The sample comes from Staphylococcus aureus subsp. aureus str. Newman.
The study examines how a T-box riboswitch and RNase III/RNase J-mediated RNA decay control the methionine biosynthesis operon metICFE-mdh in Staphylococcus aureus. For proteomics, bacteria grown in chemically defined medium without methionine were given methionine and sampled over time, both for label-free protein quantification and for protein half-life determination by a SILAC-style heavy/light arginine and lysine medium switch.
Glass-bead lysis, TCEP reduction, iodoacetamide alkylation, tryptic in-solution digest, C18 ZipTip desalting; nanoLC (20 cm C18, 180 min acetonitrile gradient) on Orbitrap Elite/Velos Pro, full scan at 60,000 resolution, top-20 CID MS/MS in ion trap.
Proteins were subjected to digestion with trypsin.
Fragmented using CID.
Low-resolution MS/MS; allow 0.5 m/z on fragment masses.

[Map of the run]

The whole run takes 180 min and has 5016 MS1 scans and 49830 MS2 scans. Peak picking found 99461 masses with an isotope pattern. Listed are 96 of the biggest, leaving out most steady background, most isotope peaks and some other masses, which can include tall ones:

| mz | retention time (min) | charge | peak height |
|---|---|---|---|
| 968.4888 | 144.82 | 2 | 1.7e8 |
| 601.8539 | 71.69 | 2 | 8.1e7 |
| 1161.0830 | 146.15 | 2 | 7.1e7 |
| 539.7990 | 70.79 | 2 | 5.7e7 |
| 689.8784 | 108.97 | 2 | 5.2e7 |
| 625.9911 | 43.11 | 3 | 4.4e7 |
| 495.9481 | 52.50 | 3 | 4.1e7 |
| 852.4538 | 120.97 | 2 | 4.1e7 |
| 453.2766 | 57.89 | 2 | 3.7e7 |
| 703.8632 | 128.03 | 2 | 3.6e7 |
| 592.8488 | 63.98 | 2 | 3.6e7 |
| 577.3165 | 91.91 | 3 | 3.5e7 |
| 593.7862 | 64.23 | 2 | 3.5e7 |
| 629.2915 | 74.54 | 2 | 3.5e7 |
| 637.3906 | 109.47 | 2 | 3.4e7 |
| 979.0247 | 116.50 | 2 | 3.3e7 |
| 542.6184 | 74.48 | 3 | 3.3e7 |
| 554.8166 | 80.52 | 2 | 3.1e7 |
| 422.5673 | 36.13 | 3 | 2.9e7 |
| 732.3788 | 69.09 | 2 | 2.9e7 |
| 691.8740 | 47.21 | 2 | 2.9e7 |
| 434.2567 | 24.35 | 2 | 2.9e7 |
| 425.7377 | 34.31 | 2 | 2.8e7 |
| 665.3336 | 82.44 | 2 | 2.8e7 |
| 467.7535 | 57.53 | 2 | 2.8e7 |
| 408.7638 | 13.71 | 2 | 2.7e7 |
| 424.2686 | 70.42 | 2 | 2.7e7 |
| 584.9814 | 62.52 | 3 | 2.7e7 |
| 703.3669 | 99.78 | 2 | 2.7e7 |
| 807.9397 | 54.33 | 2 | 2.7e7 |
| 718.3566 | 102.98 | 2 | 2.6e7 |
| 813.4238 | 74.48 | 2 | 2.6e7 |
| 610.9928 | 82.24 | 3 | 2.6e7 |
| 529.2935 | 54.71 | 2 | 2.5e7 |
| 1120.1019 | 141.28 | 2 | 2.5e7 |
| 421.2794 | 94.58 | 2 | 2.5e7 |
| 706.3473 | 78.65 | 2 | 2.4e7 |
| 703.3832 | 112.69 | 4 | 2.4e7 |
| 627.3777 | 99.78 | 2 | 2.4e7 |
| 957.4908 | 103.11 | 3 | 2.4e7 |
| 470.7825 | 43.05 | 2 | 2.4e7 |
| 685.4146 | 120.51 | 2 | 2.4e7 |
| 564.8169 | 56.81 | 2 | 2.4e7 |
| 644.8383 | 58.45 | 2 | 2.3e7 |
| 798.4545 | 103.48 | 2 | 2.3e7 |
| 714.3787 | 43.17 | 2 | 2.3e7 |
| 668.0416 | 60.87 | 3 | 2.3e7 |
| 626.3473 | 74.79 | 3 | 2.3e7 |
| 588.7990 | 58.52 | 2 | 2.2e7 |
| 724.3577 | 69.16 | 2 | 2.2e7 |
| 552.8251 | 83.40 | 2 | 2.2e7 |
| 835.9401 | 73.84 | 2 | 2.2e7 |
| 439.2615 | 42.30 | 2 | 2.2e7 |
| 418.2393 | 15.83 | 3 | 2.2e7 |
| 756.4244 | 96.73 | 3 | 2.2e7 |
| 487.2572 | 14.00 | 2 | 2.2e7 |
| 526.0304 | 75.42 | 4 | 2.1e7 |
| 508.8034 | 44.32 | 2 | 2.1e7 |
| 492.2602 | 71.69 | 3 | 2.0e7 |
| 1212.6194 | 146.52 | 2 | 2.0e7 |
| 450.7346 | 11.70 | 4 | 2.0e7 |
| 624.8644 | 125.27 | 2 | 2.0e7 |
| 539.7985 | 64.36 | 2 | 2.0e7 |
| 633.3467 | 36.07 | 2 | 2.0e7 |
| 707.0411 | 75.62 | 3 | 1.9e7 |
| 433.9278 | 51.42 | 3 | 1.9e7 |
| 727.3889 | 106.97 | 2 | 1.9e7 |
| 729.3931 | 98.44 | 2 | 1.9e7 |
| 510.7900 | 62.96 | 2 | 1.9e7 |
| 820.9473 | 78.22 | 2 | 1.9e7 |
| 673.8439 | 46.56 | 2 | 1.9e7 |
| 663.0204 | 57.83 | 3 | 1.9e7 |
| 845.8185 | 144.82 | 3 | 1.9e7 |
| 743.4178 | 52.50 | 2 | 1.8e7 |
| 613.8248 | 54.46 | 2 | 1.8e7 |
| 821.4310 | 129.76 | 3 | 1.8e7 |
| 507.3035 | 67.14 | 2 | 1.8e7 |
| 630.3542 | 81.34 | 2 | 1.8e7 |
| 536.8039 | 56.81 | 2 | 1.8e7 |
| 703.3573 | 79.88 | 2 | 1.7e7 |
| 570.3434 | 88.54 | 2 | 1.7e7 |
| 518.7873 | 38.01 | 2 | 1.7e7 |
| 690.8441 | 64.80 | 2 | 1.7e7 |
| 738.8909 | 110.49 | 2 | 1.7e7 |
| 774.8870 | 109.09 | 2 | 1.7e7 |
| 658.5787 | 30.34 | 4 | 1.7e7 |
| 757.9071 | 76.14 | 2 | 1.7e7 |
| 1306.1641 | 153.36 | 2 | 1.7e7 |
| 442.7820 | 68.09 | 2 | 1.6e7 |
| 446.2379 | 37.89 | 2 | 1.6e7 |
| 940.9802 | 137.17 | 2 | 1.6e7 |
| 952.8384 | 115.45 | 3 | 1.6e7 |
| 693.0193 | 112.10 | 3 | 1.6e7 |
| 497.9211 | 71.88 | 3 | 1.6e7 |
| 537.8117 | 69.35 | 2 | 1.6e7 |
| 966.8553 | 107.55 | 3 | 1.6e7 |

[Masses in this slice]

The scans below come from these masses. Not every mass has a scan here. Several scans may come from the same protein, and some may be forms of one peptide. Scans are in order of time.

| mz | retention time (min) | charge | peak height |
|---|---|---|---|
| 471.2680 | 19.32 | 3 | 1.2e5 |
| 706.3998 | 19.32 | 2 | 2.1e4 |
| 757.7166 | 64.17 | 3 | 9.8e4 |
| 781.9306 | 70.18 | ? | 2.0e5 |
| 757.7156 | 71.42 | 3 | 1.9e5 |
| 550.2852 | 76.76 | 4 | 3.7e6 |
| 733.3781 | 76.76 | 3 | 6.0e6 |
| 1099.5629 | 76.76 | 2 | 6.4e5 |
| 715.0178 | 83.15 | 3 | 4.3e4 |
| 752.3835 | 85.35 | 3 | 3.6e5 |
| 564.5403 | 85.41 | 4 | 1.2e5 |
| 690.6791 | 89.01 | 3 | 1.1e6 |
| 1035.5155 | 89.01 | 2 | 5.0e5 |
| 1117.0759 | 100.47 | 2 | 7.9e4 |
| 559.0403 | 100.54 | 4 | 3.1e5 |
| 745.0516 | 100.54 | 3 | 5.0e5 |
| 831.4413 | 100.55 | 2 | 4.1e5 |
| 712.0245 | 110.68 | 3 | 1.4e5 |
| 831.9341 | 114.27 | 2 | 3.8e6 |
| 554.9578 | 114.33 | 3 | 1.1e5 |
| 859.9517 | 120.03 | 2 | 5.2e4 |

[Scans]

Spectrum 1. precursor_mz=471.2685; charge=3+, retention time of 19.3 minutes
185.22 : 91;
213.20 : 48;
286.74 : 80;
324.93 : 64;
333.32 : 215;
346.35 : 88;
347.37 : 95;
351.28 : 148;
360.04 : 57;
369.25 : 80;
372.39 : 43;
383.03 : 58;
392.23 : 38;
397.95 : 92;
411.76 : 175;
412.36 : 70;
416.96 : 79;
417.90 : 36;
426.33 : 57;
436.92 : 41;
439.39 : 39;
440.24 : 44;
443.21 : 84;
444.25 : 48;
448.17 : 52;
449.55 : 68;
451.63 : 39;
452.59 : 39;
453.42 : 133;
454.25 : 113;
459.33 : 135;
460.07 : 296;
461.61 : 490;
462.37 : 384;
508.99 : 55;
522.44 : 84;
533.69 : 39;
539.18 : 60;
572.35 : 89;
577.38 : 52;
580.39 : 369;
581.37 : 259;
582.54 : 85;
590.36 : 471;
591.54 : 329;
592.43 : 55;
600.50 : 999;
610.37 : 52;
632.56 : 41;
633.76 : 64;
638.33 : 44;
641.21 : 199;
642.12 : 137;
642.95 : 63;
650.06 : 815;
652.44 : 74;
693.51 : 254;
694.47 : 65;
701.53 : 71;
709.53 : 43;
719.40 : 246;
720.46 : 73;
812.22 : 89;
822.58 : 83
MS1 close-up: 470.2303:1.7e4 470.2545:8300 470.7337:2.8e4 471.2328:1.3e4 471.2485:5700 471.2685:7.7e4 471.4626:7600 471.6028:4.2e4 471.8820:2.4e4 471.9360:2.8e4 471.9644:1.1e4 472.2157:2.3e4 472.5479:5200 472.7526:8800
Putative IDs: {"IVRPNIEEDAKK": "99%"}
Source protein: Small ribosomal subunit protein bS6 (rpsF, A6QE47)
Peak labels: 185.22 a2 or b3^2, 213.20 b2, 346.35 y3, 347.37 b6^2, 351.28 b3-H2O or y6-H2O^2, 369.25 b3, 411.76 b7^2, 522.44 y9^2, 572.35 y5-H2O, 580.39 b5, 590.36 y5, 600.50 y10^2, 650.06 y11^2, 693.51 b6, 694.47 b6 M+1, 719.40 y6, 720.46 y6 M+1, 822.58 b7

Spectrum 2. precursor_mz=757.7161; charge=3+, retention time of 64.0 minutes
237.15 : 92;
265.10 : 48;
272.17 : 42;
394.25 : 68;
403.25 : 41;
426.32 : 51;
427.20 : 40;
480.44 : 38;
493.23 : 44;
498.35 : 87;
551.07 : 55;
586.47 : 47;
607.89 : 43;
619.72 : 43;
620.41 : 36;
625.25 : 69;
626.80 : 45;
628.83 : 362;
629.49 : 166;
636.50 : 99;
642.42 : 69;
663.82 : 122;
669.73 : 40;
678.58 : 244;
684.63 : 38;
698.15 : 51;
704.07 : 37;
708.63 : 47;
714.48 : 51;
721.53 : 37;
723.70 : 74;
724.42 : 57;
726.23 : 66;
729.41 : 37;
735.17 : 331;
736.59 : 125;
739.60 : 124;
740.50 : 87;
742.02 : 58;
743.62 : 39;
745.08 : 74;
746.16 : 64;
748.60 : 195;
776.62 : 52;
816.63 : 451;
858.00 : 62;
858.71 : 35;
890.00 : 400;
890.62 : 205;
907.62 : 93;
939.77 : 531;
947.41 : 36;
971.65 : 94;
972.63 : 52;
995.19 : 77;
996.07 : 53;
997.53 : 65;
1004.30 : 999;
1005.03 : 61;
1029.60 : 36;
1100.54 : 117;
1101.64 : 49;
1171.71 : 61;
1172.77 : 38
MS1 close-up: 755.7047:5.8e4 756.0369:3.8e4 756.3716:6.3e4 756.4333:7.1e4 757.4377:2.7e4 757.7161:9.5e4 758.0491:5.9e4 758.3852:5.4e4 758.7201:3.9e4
Putative IDs: {"TYEVM[Oxidation]YIVRPNIEEDAK[Carbamidomethyl]K": "55%", "TYEVM[Oxidation]YIVRPNIEEDAKK[Carbamidomethyl]": "5%", "TYEVM[Oxidation]YIVRPNIEED[Carbamidomethyl]AKK": "5%"}
The site of the modification is ambiguous.
Source protein: Small ribosomal subunit protein bS6 (rpsF, A6QE47), if the peptide is right
Peak labels (top candidate): 237.15 a2, 265.10 b2, 394.25 b3, 403.25 y3, 493.23 b4, 551.07 y9^2, 586.47 b9^2, 628.83 y10^2, 663.82 y16-H2O^3, 678.58 y11^2, 735.17 y12^2, 739.60 b12-H2O^2, 748.60 b12^2, 816.63 y13^2, 890.00 y14^2, 939.77 y15^2, 997.53 b8-H2O, 1004.30 y16^2, 1100.54 y9, 1101.64 y9 M+1, 1171.71 b9, 1172.77 b9 M+1

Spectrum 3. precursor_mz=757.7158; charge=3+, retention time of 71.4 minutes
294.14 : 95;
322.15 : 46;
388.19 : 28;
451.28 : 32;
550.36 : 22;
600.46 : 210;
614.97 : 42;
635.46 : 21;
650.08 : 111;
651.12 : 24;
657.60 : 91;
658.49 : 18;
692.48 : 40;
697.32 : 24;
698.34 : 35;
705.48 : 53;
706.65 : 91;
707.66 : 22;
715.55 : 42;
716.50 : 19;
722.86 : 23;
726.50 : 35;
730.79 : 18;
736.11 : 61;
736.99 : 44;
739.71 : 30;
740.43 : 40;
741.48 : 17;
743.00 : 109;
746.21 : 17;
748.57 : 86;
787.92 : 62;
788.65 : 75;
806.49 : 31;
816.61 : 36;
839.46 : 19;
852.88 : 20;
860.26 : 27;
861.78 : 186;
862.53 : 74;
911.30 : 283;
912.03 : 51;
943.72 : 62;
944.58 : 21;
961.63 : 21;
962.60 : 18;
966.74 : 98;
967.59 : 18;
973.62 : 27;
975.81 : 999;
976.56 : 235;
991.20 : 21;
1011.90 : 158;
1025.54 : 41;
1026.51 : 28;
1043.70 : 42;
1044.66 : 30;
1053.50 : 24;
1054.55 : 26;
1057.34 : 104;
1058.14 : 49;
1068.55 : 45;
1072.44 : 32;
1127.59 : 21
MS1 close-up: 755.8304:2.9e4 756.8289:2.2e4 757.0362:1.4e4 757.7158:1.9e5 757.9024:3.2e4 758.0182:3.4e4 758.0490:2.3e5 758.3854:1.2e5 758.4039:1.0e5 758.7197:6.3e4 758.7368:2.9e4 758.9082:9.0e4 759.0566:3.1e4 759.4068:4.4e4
Against scan 1, the neutral mass is about 859.34 Da heavier. Shared peaks include that scan's y10^2 and y11^2. Moved by the same mass: scan 1's b2 to 1072.44 (b8 here).
Putative IDs: {"[Carbamidomethyl]-TYEVM[Oxidation]YIVRPNIEEDAKK": "85%"}
Source protein: Small ribosomal subunit protein bS6 (rpsF, A6QE47)
Peak labels: 294.14 a2, 322.15 b2, 451.28 b3, 550.36 b4, 600.46 y10^2, 614.97 b9^2, 650.08 y11^2, 697.32 b5, 706.65 y12^2, 787.92 y13^2, 860.26 b6, 861.78 y14^2, 911.30 y15^2, 966.74 y16-H2O^2, 973.62 b7, 975.81 y16^2, 1043.70 y9, 1044.66 y9 M+1, 1057.34 y17^2, 1072.44 b8

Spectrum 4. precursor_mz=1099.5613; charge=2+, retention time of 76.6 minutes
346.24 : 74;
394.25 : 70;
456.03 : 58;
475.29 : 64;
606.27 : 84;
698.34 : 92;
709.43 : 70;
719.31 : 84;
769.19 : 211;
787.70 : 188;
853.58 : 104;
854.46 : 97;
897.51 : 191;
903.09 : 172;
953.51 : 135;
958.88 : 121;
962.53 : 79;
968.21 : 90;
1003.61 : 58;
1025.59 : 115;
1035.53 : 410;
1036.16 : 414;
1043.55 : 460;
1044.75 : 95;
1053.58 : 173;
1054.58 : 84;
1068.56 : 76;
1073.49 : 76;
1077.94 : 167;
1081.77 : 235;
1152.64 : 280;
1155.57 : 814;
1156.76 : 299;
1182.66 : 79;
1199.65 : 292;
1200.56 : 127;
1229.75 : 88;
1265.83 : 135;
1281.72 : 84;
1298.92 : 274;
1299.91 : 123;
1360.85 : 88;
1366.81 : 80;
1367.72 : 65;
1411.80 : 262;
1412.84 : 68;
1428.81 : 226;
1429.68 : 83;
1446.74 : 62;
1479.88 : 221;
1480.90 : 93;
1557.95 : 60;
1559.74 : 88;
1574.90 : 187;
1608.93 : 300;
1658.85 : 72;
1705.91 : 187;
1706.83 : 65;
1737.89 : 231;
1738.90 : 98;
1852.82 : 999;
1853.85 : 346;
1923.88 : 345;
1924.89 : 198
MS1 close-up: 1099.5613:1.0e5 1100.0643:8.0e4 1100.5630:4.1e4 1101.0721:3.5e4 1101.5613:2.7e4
Compared with scan 1, this peptide measures about 786.32 Da heavier. The peaks in common include that scan's y3 and y6. Shifted by that mass: that scan's b3 to 1155.57 (b9 here), b5 to 1366.81 (b11 here), b6 to 1479.88 (b12 here), b7 to 1608.93 (b13 here).
Putative IDs: {"TYEVMYIVRPNIEEDAKK": "99%"}
Source protein: Small ribosomal subunit protein bS6 (rpsF, A6QE47)
Peak labels: 346.24 y3, 394.25 b3, 475.29 b4-H2O, 606.27 b5-H2O, 719.31 y6, 853.58 y14^2, 903.09 y15^2, 962.53 b16^2, 1025.59 y9-H2O, 1043.55 y9, 1155.57 b9, 1156.76 b9 M+1, 1182.66 y10-NH3, 1199.65 y10, 1200.56 y10 M+1, 1281.72 y11-NH3, 1298.92 y11, 1299.91 y11 M+1, 1366.81 b11, 1367.72 b11 M+1, 1411.80 y12, 1412.84 y12 M+1, 1479.88 b12, 1480.90 b12 M+1, 1557.95 y13-NH3, 1574.90 y13, 1608.93 b13, 1705.91 y14, 1706.83 y14 M+1, 1737.89 b14, 1738.90 b14 M+1, 1852.82 b15, 1853.85 b15 M+1, 1923.88 b16, 1924.89 b16 M+1

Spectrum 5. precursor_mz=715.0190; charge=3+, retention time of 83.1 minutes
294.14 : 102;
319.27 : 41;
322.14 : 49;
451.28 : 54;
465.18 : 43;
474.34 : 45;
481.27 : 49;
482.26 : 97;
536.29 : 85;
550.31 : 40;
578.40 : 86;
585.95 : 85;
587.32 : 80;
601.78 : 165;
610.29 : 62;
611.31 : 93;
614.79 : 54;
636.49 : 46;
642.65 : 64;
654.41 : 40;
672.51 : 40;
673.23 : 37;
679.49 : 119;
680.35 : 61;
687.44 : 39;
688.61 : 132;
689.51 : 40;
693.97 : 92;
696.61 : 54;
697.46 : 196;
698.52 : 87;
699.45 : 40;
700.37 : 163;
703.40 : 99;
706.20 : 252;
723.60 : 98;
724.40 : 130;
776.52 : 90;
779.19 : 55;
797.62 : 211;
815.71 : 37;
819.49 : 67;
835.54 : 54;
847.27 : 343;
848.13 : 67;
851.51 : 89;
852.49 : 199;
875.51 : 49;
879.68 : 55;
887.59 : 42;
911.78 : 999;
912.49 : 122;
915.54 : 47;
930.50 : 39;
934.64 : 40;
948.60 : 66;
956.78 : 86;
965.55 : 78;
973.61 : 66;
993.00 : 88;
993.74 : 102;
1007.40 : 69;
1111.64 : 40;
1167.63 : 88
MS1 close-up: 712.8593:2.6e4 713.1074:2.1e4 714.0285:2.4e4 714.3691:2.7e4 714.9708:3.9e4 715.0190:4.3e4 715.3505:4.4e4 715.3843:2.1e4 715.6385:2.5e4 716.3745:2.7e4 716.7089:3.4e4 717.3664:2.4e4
Against scan 3, the neutral mass is about 128.09 Da lighter. Recurring here: that scan's b2, b3, b4, b5, b7 and b9^2. Shifted by that mass, divided by the ion's charge: scan 3's y9 to 915.54 (y8 here), y10^2 to 536.29 (y9^2 here), y11^2 to 585.95 (y10^2 here), y12^2 to 642.65 (y11^2 here), y14^2 to 797.62 (y13^2 here).
Putative IDs: {"[Carbamidomethyl]-TYEVM[Oxidation]YIVRPNIEEDAK": "85%"}
Source protein: Small ribosomal subunit protein bS6 (rpsF, A6QE47)
Peak labels: 294.14 a2, 322.14 b2, 451.28 b3, 536.29 y9^2, 550.31 b4, 585.95 y10^2, 614.79 b9^2, 642.65 y11^2, 697.46 b5, 698.52 b5 M+1, 797.62 y13^2, 847.27 y14^2, 911.78 y15^2, 915.54 y8, 973.61 b7, 993.00 y16^2

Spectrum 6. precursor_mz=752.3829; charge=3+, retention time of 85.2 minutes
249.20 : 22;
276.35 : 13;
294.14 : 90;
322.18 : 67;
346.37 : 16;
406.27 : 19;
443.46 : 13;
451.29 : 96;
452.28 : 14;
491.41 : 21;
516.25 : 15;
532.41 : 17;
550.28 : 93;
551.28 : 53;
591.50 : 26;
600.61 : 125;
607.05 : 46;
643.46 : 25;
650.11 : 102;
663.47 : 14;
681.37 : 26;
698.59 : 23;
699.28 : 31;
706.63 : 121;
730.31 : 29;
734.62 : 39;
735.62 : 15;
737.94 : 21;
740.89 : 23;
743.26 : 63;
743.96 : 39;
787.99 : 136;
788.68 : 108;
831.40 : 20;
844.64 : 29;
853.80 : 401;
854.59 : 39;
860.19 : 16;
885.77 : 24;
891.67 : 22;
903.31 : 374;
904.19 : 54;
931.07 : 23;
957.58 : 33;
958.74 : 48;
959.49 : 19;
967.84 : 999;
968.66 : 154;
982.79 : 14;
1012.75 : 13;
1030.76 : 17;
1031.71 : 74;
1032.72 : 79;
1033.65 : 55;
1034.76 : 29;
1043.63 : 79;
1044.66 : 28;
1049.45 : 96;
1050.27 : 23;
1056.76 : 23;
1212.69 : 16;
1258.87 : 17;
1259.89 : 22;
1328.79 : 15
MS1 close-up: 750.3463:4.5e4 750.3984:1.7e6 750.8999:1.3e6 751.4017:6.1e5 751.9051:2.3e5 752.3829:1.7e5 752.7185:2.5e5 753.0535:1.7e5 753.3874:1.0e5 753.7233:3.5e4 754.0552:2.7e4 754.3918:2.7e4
Compared with scan 4, this peptide measures about 57.02 Da heavier. Recurring here: that scan's y9, y14^2 and y15^2. Shifted by that mass: scan 4's b3 to 451.29, b9 to 1212.69.
Putative IDs: {"[Carbamidomethyl]-TYEVMYIVRPNIEEDAKK": "85%"}
Source protein: Small ribosomal subunit protein bS6 (rpsF, A6QE47)
Peak labels: 294.14 a2, 322.18 b2, 451.29 b3, 452.28 b3 M+1, 550.28 b4, 591.50 y10-H2O^2, 600.61 y10^2, 607.05 b9^2, 650.11 y11^2, 681.37 b5, 706.63 y12^2, 787.99 y13^2, 853.80 y14^2, 903.31 y15^2, 957.58 b7, 958.74 y16-H2O^2, 967.84 y16^2, 1043.63 y9, 1044.66 y9 M+1, 1049.45 y17^2, 1056.76 b8, 1212.69 b9

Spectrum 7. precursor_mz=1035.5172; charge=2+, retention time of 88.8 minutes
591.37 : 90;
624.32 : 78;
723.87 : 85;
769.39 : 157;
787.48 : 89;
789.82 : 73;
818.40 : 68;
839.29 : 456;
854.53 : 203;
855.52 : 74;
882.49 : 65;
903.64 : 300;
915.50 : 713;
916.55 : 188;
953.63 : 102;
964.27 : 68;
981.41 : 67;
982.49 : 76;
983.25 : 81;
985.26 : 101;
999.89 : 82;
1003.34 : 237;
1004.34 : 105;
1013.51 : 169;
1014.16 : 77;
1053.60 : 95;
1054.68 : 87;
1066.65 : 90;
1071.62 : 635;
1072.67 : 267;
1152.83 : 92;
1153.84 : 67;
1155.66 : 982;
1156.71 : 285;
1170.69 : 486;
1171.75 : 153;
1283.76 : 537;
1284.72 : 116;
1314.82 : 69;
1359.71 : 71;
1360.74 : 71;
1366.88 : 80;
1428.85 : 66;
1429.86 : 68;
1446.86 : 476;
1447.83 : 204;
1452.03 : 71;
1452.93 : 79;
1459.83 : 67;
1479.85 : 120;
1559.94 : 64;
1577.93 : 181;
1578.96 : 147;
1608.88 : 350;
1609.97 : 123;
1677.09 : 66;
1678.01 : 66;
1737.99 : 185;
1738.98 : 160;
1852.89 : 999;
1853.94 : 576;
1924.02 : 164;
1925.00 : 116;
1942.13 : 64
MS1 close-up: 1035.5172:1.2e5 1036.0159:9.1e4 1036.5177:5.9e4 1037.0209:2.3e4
Relative to scan 4, this peptide measures about 128.09 Da lighter. The peaks in common include scan 4's b9, b11, b12, b13, b14, b15 and b16. Shifted by that mass: that scan's y6 to 591.37 (y5 here), y9 to 915.50 (y8 here), y10 to 1071.62 (y9 here), y11 to 1170.69 (y10 here), y12 to 1283.76 (y11 here).
Putative IDs: {"TYEVMYIVRPNIEEDAK": "99%"}
Source protein: Small ribosomal subunit protein bS6 (rpsF, A6QE47)
Peak labels: 591.37 y5, 624.32 b5, 723.87 y12^2, 769.39 b6-H2O, 787.48 b6, 818.40 y7, 839.29 y14^2, 882.49 b7-H2O, 903.64 y15^2, 915.50 y8, 916.55 y8 M+1, 981.41 b8-H2O, 982.49 b8-NH3, 985.26 y16^2, 1053.60 y9-H2O, 1071.62 y9, 1072.67 y9 M+1, 1155.66 b9, 1156.71 b9 M+1, 1170.69 y10, 1171.75 y10 M+1, 1283.76 y11, 1284.72 y11 M+1, 1366.88 b11, 1428.85 y12-H2O, 1429.86 y12-NH3, 1446.86 y12, 1447.83 y12 M+1, 1479.85 b12, 1559.94 y13-H2O, 1577.93 y13, 1578.96 y13 M+1, 1608.88 b13, 1609.97 b13 M+1, 1677.09 y14, 1678.01 y14 M+1, 1737.99 b14, 1738.98 b14 M+1, 1852.89 b15, 1853.94 b15 M+1, 1924.02 b16, 1925.00 b16 M+1

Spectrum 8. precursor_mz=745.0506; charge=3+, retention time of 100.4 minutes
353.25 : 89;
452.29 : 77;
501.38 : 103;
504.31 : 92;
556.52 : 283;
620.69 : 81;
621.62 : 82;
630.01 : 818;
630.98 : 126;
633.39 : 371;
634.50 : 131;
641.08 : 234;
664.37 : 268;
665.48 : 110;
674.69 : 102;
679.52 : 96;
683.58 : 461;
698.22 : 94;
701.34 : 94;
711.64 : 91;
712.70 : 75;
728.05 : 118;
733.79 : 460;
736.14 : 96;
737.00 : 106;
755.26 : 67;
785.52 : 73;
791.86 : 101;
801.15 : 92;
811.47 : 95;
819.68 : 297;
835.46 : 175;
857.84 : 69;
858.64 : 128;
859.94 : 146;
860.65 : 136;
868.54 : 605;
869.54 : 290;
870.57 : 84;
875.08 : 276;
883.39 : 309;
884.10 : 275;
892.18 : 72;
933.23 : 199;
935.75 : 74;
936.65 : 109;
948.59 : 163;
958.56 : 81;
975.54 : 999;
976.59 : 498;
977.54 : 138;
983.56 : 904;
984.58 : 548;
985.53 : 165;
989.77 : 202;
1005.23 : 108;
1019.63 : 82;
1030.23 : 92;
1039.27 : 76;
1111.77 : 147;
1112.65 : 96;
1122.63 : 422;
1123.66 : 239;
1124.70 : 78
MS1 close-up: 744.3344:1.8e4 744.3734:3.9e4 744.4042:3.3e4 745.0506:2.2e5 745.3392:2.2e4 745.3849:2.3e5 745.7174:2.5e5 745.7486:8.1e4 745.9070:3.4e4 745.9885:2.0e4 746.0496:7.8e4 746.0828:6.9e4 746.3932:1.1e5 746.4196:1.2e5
Putative IDs: {"RLAYEINDFKDGFYNIVR": "99%"}
Source protein: Small ribosomal subunit protein bS6 (rpsF, A6QE47)
Peak labels: 501.38 y4, 504.31 b4, 556.52 y9^2, 630.01 y10^2, 633.39 b5, 634.50 b5 M+1, 664.37 y5, 665.48 y5 M+1, 683.58 b11^2, 785.52 b13^2, 801.15 y13^2, 811.47 y6, 857.84 b14-H2O^2, 860.65 b7, 868.54 y7, 869.54 y7 M+1, 958.56 b8-NH3, 975.54 b8, 976.59 b8 M+1, 983.56 y8, 984.58 y8 M+1, 1030.23 b17^2 or y17-H2O^2, 1039.27 y17^2, 1111.77 y9, 1112.65 y9 M+1, 1122.63 b9, 1123.66 b9 M+1

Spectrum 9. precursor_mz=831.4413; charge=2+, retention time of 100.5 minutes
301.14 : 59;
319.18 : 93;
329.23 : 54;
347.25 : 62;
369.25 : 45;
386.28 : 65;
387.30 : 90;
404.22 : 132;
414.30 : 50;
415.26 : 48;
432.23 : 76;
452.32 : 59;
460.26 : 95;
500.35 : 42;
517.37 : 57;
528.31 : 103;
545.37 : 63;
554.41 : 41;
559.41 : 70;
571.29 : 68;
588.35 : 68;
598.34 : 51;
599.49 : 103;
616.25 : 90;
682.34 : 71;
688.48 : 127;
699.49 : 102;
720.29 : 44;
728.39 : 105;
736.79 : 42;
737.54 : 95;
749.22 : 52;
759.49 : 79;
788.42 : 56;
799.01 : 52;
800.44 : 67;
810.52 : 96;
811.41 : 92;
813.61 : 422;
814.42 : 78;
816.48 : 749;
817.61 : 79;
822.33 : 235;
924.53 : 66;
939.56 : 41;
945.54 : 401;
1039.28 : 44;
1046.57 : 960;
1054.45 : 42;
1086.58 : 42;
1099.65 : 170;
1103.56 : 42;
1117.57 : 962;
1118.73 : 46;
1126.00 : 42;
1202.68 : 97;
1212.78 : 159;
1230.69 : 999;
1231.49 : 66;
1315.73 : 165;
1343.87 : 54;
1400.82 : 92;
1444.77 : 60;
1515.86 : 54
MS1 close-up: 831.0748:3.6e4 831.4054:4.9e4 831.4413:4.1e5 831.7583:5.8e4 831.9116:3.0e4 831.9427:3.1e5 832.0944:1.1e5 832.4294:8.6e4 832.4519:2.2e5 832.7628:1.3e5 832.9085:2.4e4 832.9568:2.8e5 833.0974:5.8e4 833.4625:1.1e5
Putative IDs: {"FNGILATEGAEVLEAK": "99%"}
Source protein: Small ribosomal subunit protein bS6 (rpsF, A6QE47)
Peak labels: 301.14 b3-H2O, 319.18 b3, 329.23 y3-H2O, 347.25 y3, 404.22 a4, 414.30 b4-H2O, 432.23 b4, 460.26 y4, 517.37 a5, 528.31 b5-NH3, 545.37 b5, 559.41 y5, 588.35 a6, 598.34 b6-H2O, 599.49 b6-NH3, 616.25 b6 or y12^2, 688.48 y6, 699.49 b7-H2O, 759.49 y7, 816.48 y8, 817.61 y8 M+1, 822.33 precursor-H2O^2, 945.54 y9, 1046.57 y10, 1086.58 b11-NH3, 1099.65 y11-H2O, 1103.56 b11, 1117.57 y11, 1118.73 y11 M+1, 1202.68 b12, 1212.78 y12-H2O, 1230.69 y12, 1315.73 b13, 1343.87 y13, 1400.82 y14, 1444.77 b14, 1515.86 b15

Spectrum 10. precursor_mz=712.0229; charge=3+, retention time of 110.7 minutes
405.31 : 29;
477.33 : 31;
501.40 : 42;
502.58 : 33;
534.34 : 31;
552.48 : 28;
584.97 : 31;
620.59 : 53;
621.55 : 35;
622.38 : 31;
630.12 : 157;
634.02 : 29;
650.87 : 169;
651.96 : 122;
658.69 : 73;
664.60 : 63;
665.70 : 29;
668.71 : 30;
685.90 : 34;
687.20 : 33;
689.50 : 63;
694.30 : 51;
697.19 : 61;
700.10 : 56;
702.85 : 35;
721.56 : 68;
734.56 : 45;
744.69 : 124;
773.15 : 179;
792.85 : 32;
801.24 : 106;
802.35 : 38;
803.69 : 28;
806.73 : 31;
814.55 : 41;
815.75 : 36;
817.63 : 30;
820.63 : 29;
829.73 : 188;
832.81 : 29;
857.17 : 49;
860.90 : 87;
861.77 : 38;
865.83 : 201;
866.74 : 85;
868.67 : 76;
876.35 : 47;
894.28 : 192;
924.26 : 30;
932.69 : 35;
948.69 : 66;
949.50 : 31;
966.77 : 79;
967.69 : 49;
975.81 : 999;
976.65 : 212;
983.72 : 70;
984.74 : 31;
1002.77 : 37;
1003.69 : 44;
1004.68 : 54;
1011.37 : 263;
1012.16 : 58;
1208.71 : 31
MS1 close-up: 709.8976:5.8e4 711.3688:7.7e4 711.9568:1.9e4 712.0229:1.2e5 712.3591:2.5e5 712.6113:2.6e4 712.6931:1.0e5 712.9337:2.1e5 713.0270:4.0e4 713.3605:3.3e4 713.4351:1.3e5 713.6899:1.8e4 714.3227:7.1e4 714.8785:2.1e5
Compared with scan 8, the neutral mass is about 99.08 Da lighter. The peaks in common include scan 8's y4, y5, y7 and y8. Moved by the same mass, divided by the ion's charge: that scan's b11^2 to 634.02 (b10^2 here).
Putative IDs: {"LAYEINDFK[Carbamidomethyl]DGFYNIVR": "60%", "LAYEINDFKD[Carbamidomethyl]GFYNIVR": "5%"}
The site of the modification is ambiguous.
Source protein: Small ribosomal subunit protein bS6 (rpsF, A6QE47), if the peptide is right
Peak labels (top candidate): 477.33 b4, 501.40 y4, 584.97 y9^2, 634.02 b10^2, 650.87 y15^3, 658.69 y10^2, 664.60 y5, 665.70 y5 M+1, 773.15 y12^2, 817.63 b13^2, 829.73 y13^2, 865.83 b14-H2O^2, 868.67 y7, 894.28 y14^2, 975.81 y15^2, 983.72 y8, 984.74 y8 M+1, 1011.37 y16^2

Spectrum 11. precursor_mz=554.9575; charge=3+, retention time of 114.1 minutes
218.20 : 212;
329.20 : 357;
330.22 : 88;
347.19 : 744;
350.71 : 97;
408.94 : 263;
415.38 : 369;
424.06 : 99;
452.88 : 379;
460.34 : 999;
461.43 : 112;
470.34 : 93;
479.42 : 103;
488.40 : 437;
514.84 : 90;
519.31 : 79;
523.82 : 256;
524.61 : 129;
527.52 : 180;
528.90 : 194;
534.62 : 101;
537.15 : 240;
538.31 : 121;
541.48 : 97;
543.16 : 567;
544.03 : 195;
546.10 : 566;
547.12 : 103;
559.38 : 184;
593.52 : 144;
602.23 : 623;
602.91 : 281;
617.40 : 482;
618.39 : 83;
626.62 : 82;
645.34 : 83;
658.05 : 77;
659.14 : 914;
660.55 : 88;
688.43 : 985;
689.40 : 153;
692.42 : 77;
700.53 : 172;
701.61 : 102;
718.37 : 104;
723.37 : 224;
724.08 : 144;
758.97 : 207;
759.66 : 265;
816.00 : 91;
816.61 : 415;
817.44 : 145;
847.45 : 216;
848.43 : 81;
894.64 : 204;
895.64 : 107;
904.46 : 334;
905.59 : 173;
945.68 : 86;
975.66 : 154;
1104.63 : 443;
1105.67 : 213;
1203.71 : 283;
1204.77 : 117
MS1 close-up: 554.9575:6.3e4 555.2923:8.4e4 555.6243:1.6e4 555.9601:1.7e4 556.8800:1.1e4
Against scan 9, this peptide measures about 0.98 Da heavier. The peaks in common include scan 9's y3, y4, y5, y6, y8 and y9.
Putative IDs: {"FN[Deamidated]GILATEGAEVLEAK": "85%"}
Source protein: Small ribosomal subunit protein bS6 (rpsF, A6QE47)
Peak labels: 218.20 y2, 329.20 y3-H2O, 347.19 y3, 408.94 y8^2, 415.38 b8-H2O^2, 452.88 b9^2, 460.34 y4, 461.43 y4 M+1, 479.42 b10-H2O^2, 488.40 b10^2, 514.84 y10-H2O^2, 523.82 y10^2, 559.38 y5, 593.52 b12-H2O^2, 602.23 b12^2, 617.40 b6, 618.39 b6 M+1, 659.14 b13^2, 688.43 y6, 689.40 y6 M+1, 718.37 b7, 723.37 b14^2, 816.61 y8, 817.44 y8 M+1, 847.45 b8, 848.43 b8 M+1, 904.46 b9, 905.59 b9 M+1, 945.68 y9, 975.66 b10, 1104.63 b11, 1105.67 b11 M+1, 1203.71 b12, 1204.77 b12 M+1

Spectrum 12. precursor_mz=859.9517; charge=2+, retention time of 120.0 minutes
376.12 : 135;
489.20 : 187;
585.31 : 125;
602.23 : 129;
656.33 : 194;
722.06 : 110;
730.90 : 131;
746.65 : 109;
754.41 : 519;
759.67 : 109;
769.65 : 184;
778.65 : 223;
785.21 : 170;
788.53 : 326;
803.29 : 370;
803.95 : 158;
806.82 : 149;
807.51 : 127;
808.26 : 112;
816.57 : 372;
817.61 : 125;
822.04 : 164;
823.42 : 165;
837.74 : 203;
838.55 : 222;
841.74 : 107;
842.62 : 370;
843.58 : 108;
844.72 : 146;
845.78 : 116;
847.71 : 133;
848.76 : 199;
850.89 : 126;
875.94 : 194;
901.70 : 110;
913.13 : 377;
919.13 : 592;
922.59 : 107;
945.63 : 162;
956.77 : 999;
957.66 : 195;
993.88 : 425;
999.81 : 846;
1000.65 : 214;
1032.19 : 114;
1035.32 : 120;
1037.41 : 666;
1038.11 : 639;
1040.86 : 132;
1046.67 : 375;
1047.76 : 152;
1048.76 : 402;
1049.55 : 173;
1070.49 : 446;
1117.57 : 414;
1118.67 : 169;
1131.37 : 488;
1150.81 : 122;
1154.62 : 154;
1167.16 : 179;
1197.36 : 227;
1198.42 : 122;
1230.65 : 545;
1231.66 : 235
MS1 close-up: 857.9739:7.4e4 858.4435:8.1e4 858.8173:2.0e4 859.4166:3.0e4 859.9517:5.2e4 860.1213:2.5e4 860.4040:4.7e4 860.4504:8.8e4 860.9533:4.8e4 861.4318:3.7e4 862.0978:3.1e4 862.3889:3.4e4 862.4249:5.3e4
Putative IDs: {"[Carbamidomethyl]-FNGILATEGAEVLEAK": "25%"}
Source protein: Small ribosomal subunit protein bS6 (rpsF, A6QE47), if the peptide is right
Peak labels: 376.12 b3, 489.20 b4, 585.31 b5-NH3, 602.23 b5, 656.33 b6-NH3, 759.67 y7, 816.57 y8, 817.61 y8 M+1, 850.89 precursor-H2O^2, 945.63 y9, 1046.67 y10, 1047.76 y10 M+1, 1117.57 y11, 1118.67 y11 M+1, 1230.65 y12, 1231.66 y12 M+1

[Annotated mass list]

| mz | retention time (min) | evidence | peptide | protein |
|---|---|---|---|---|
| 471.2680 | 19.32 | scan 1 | IVRPNIEEDAKK | rpsF |
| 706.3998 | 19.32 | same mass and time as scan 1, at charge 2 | IVRPNIEEDAKK | rpsF |
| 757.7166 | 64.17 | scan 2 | TYEVM[Oxidation]YIVRPNIEEDAK[Carbamidomethyl]K (uncertain) | rpsF, if the peptide is right |
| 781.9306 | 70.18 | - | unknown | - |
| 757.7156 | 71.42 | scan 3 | [Carbamidomethyl]-TYEVM[Oxidation]YIVRPNIEEDAKK | rpsF |
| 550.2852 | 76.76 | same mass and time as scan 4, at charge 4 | TYEVMYIVRPNIEEDAKK | rpsF |
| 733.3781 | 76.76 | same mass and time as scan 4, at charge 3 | TYEVMYIVRPNIEEDAKK | rpsF |
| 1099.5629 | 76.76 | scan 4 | TYEVMYIVRPNIEEDAKK | rpsF |
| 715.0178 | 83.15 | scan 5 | [Carbamidomethyl]-TYEVM[Oxidation]YIVRPNIEEDAK | rpsF |
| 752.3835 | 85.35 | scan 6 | [Carbamidomethyl]-TYEVMYIVRPNIEEDAKK | rpsF |
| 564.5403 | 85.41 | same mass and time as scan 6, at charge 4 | [Carbamidomethyl]-TYEVMYIVRPNIEEDAKK | rpsF |
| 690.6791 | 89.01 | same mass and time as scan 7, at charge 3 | TYEVMYIVRPNIEEDAK | rpsF |
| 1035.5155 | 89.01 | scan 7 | TYEVMYIVRPNIEEDAK | rpsF |
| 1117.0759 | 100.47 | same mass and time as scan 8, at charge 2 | RLAYEINDFKDGFYNIVR | rpsF |
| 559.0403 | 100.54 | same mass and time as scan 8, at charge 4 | RLAYEINDFKDGFYNIVR | rpsF |
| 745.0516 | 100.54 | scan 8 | RLAYEINDFKDGFYNIVR | rpsF |
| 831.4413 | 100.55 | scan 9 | FNGILATEGAEVLEAK | rpsF |
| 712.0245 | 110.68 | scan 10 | LAYEINDFK[Carbamidomethyl]DGFYNIVR (uncertain) | rpsF, if the peptide is right |
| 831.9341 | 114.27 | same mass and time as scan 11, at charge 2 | FN[Deamidated]GILATEGAEVLEAK | rpsF |
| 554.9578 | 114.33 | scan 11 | FN[Deamidated]GILATEGAEVLEAK | rpsF |
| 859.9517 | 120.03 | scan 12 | [Carbamidomethyl]-FNGILATEGAEVLEAK (only a guess) | rpsF, if the peptide is right |

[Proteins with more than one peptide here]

- Scans 1, 3, 4, 5, 6, 7, 8, 9 and 11: 5 peptides of Small ribosomal subunit protein bS6 (rpsF, A6QE47). These scans cover residues 3-20, 26-41 and 47-64 of its 98 residues. Scans 2, 10 and 12 may belong here too.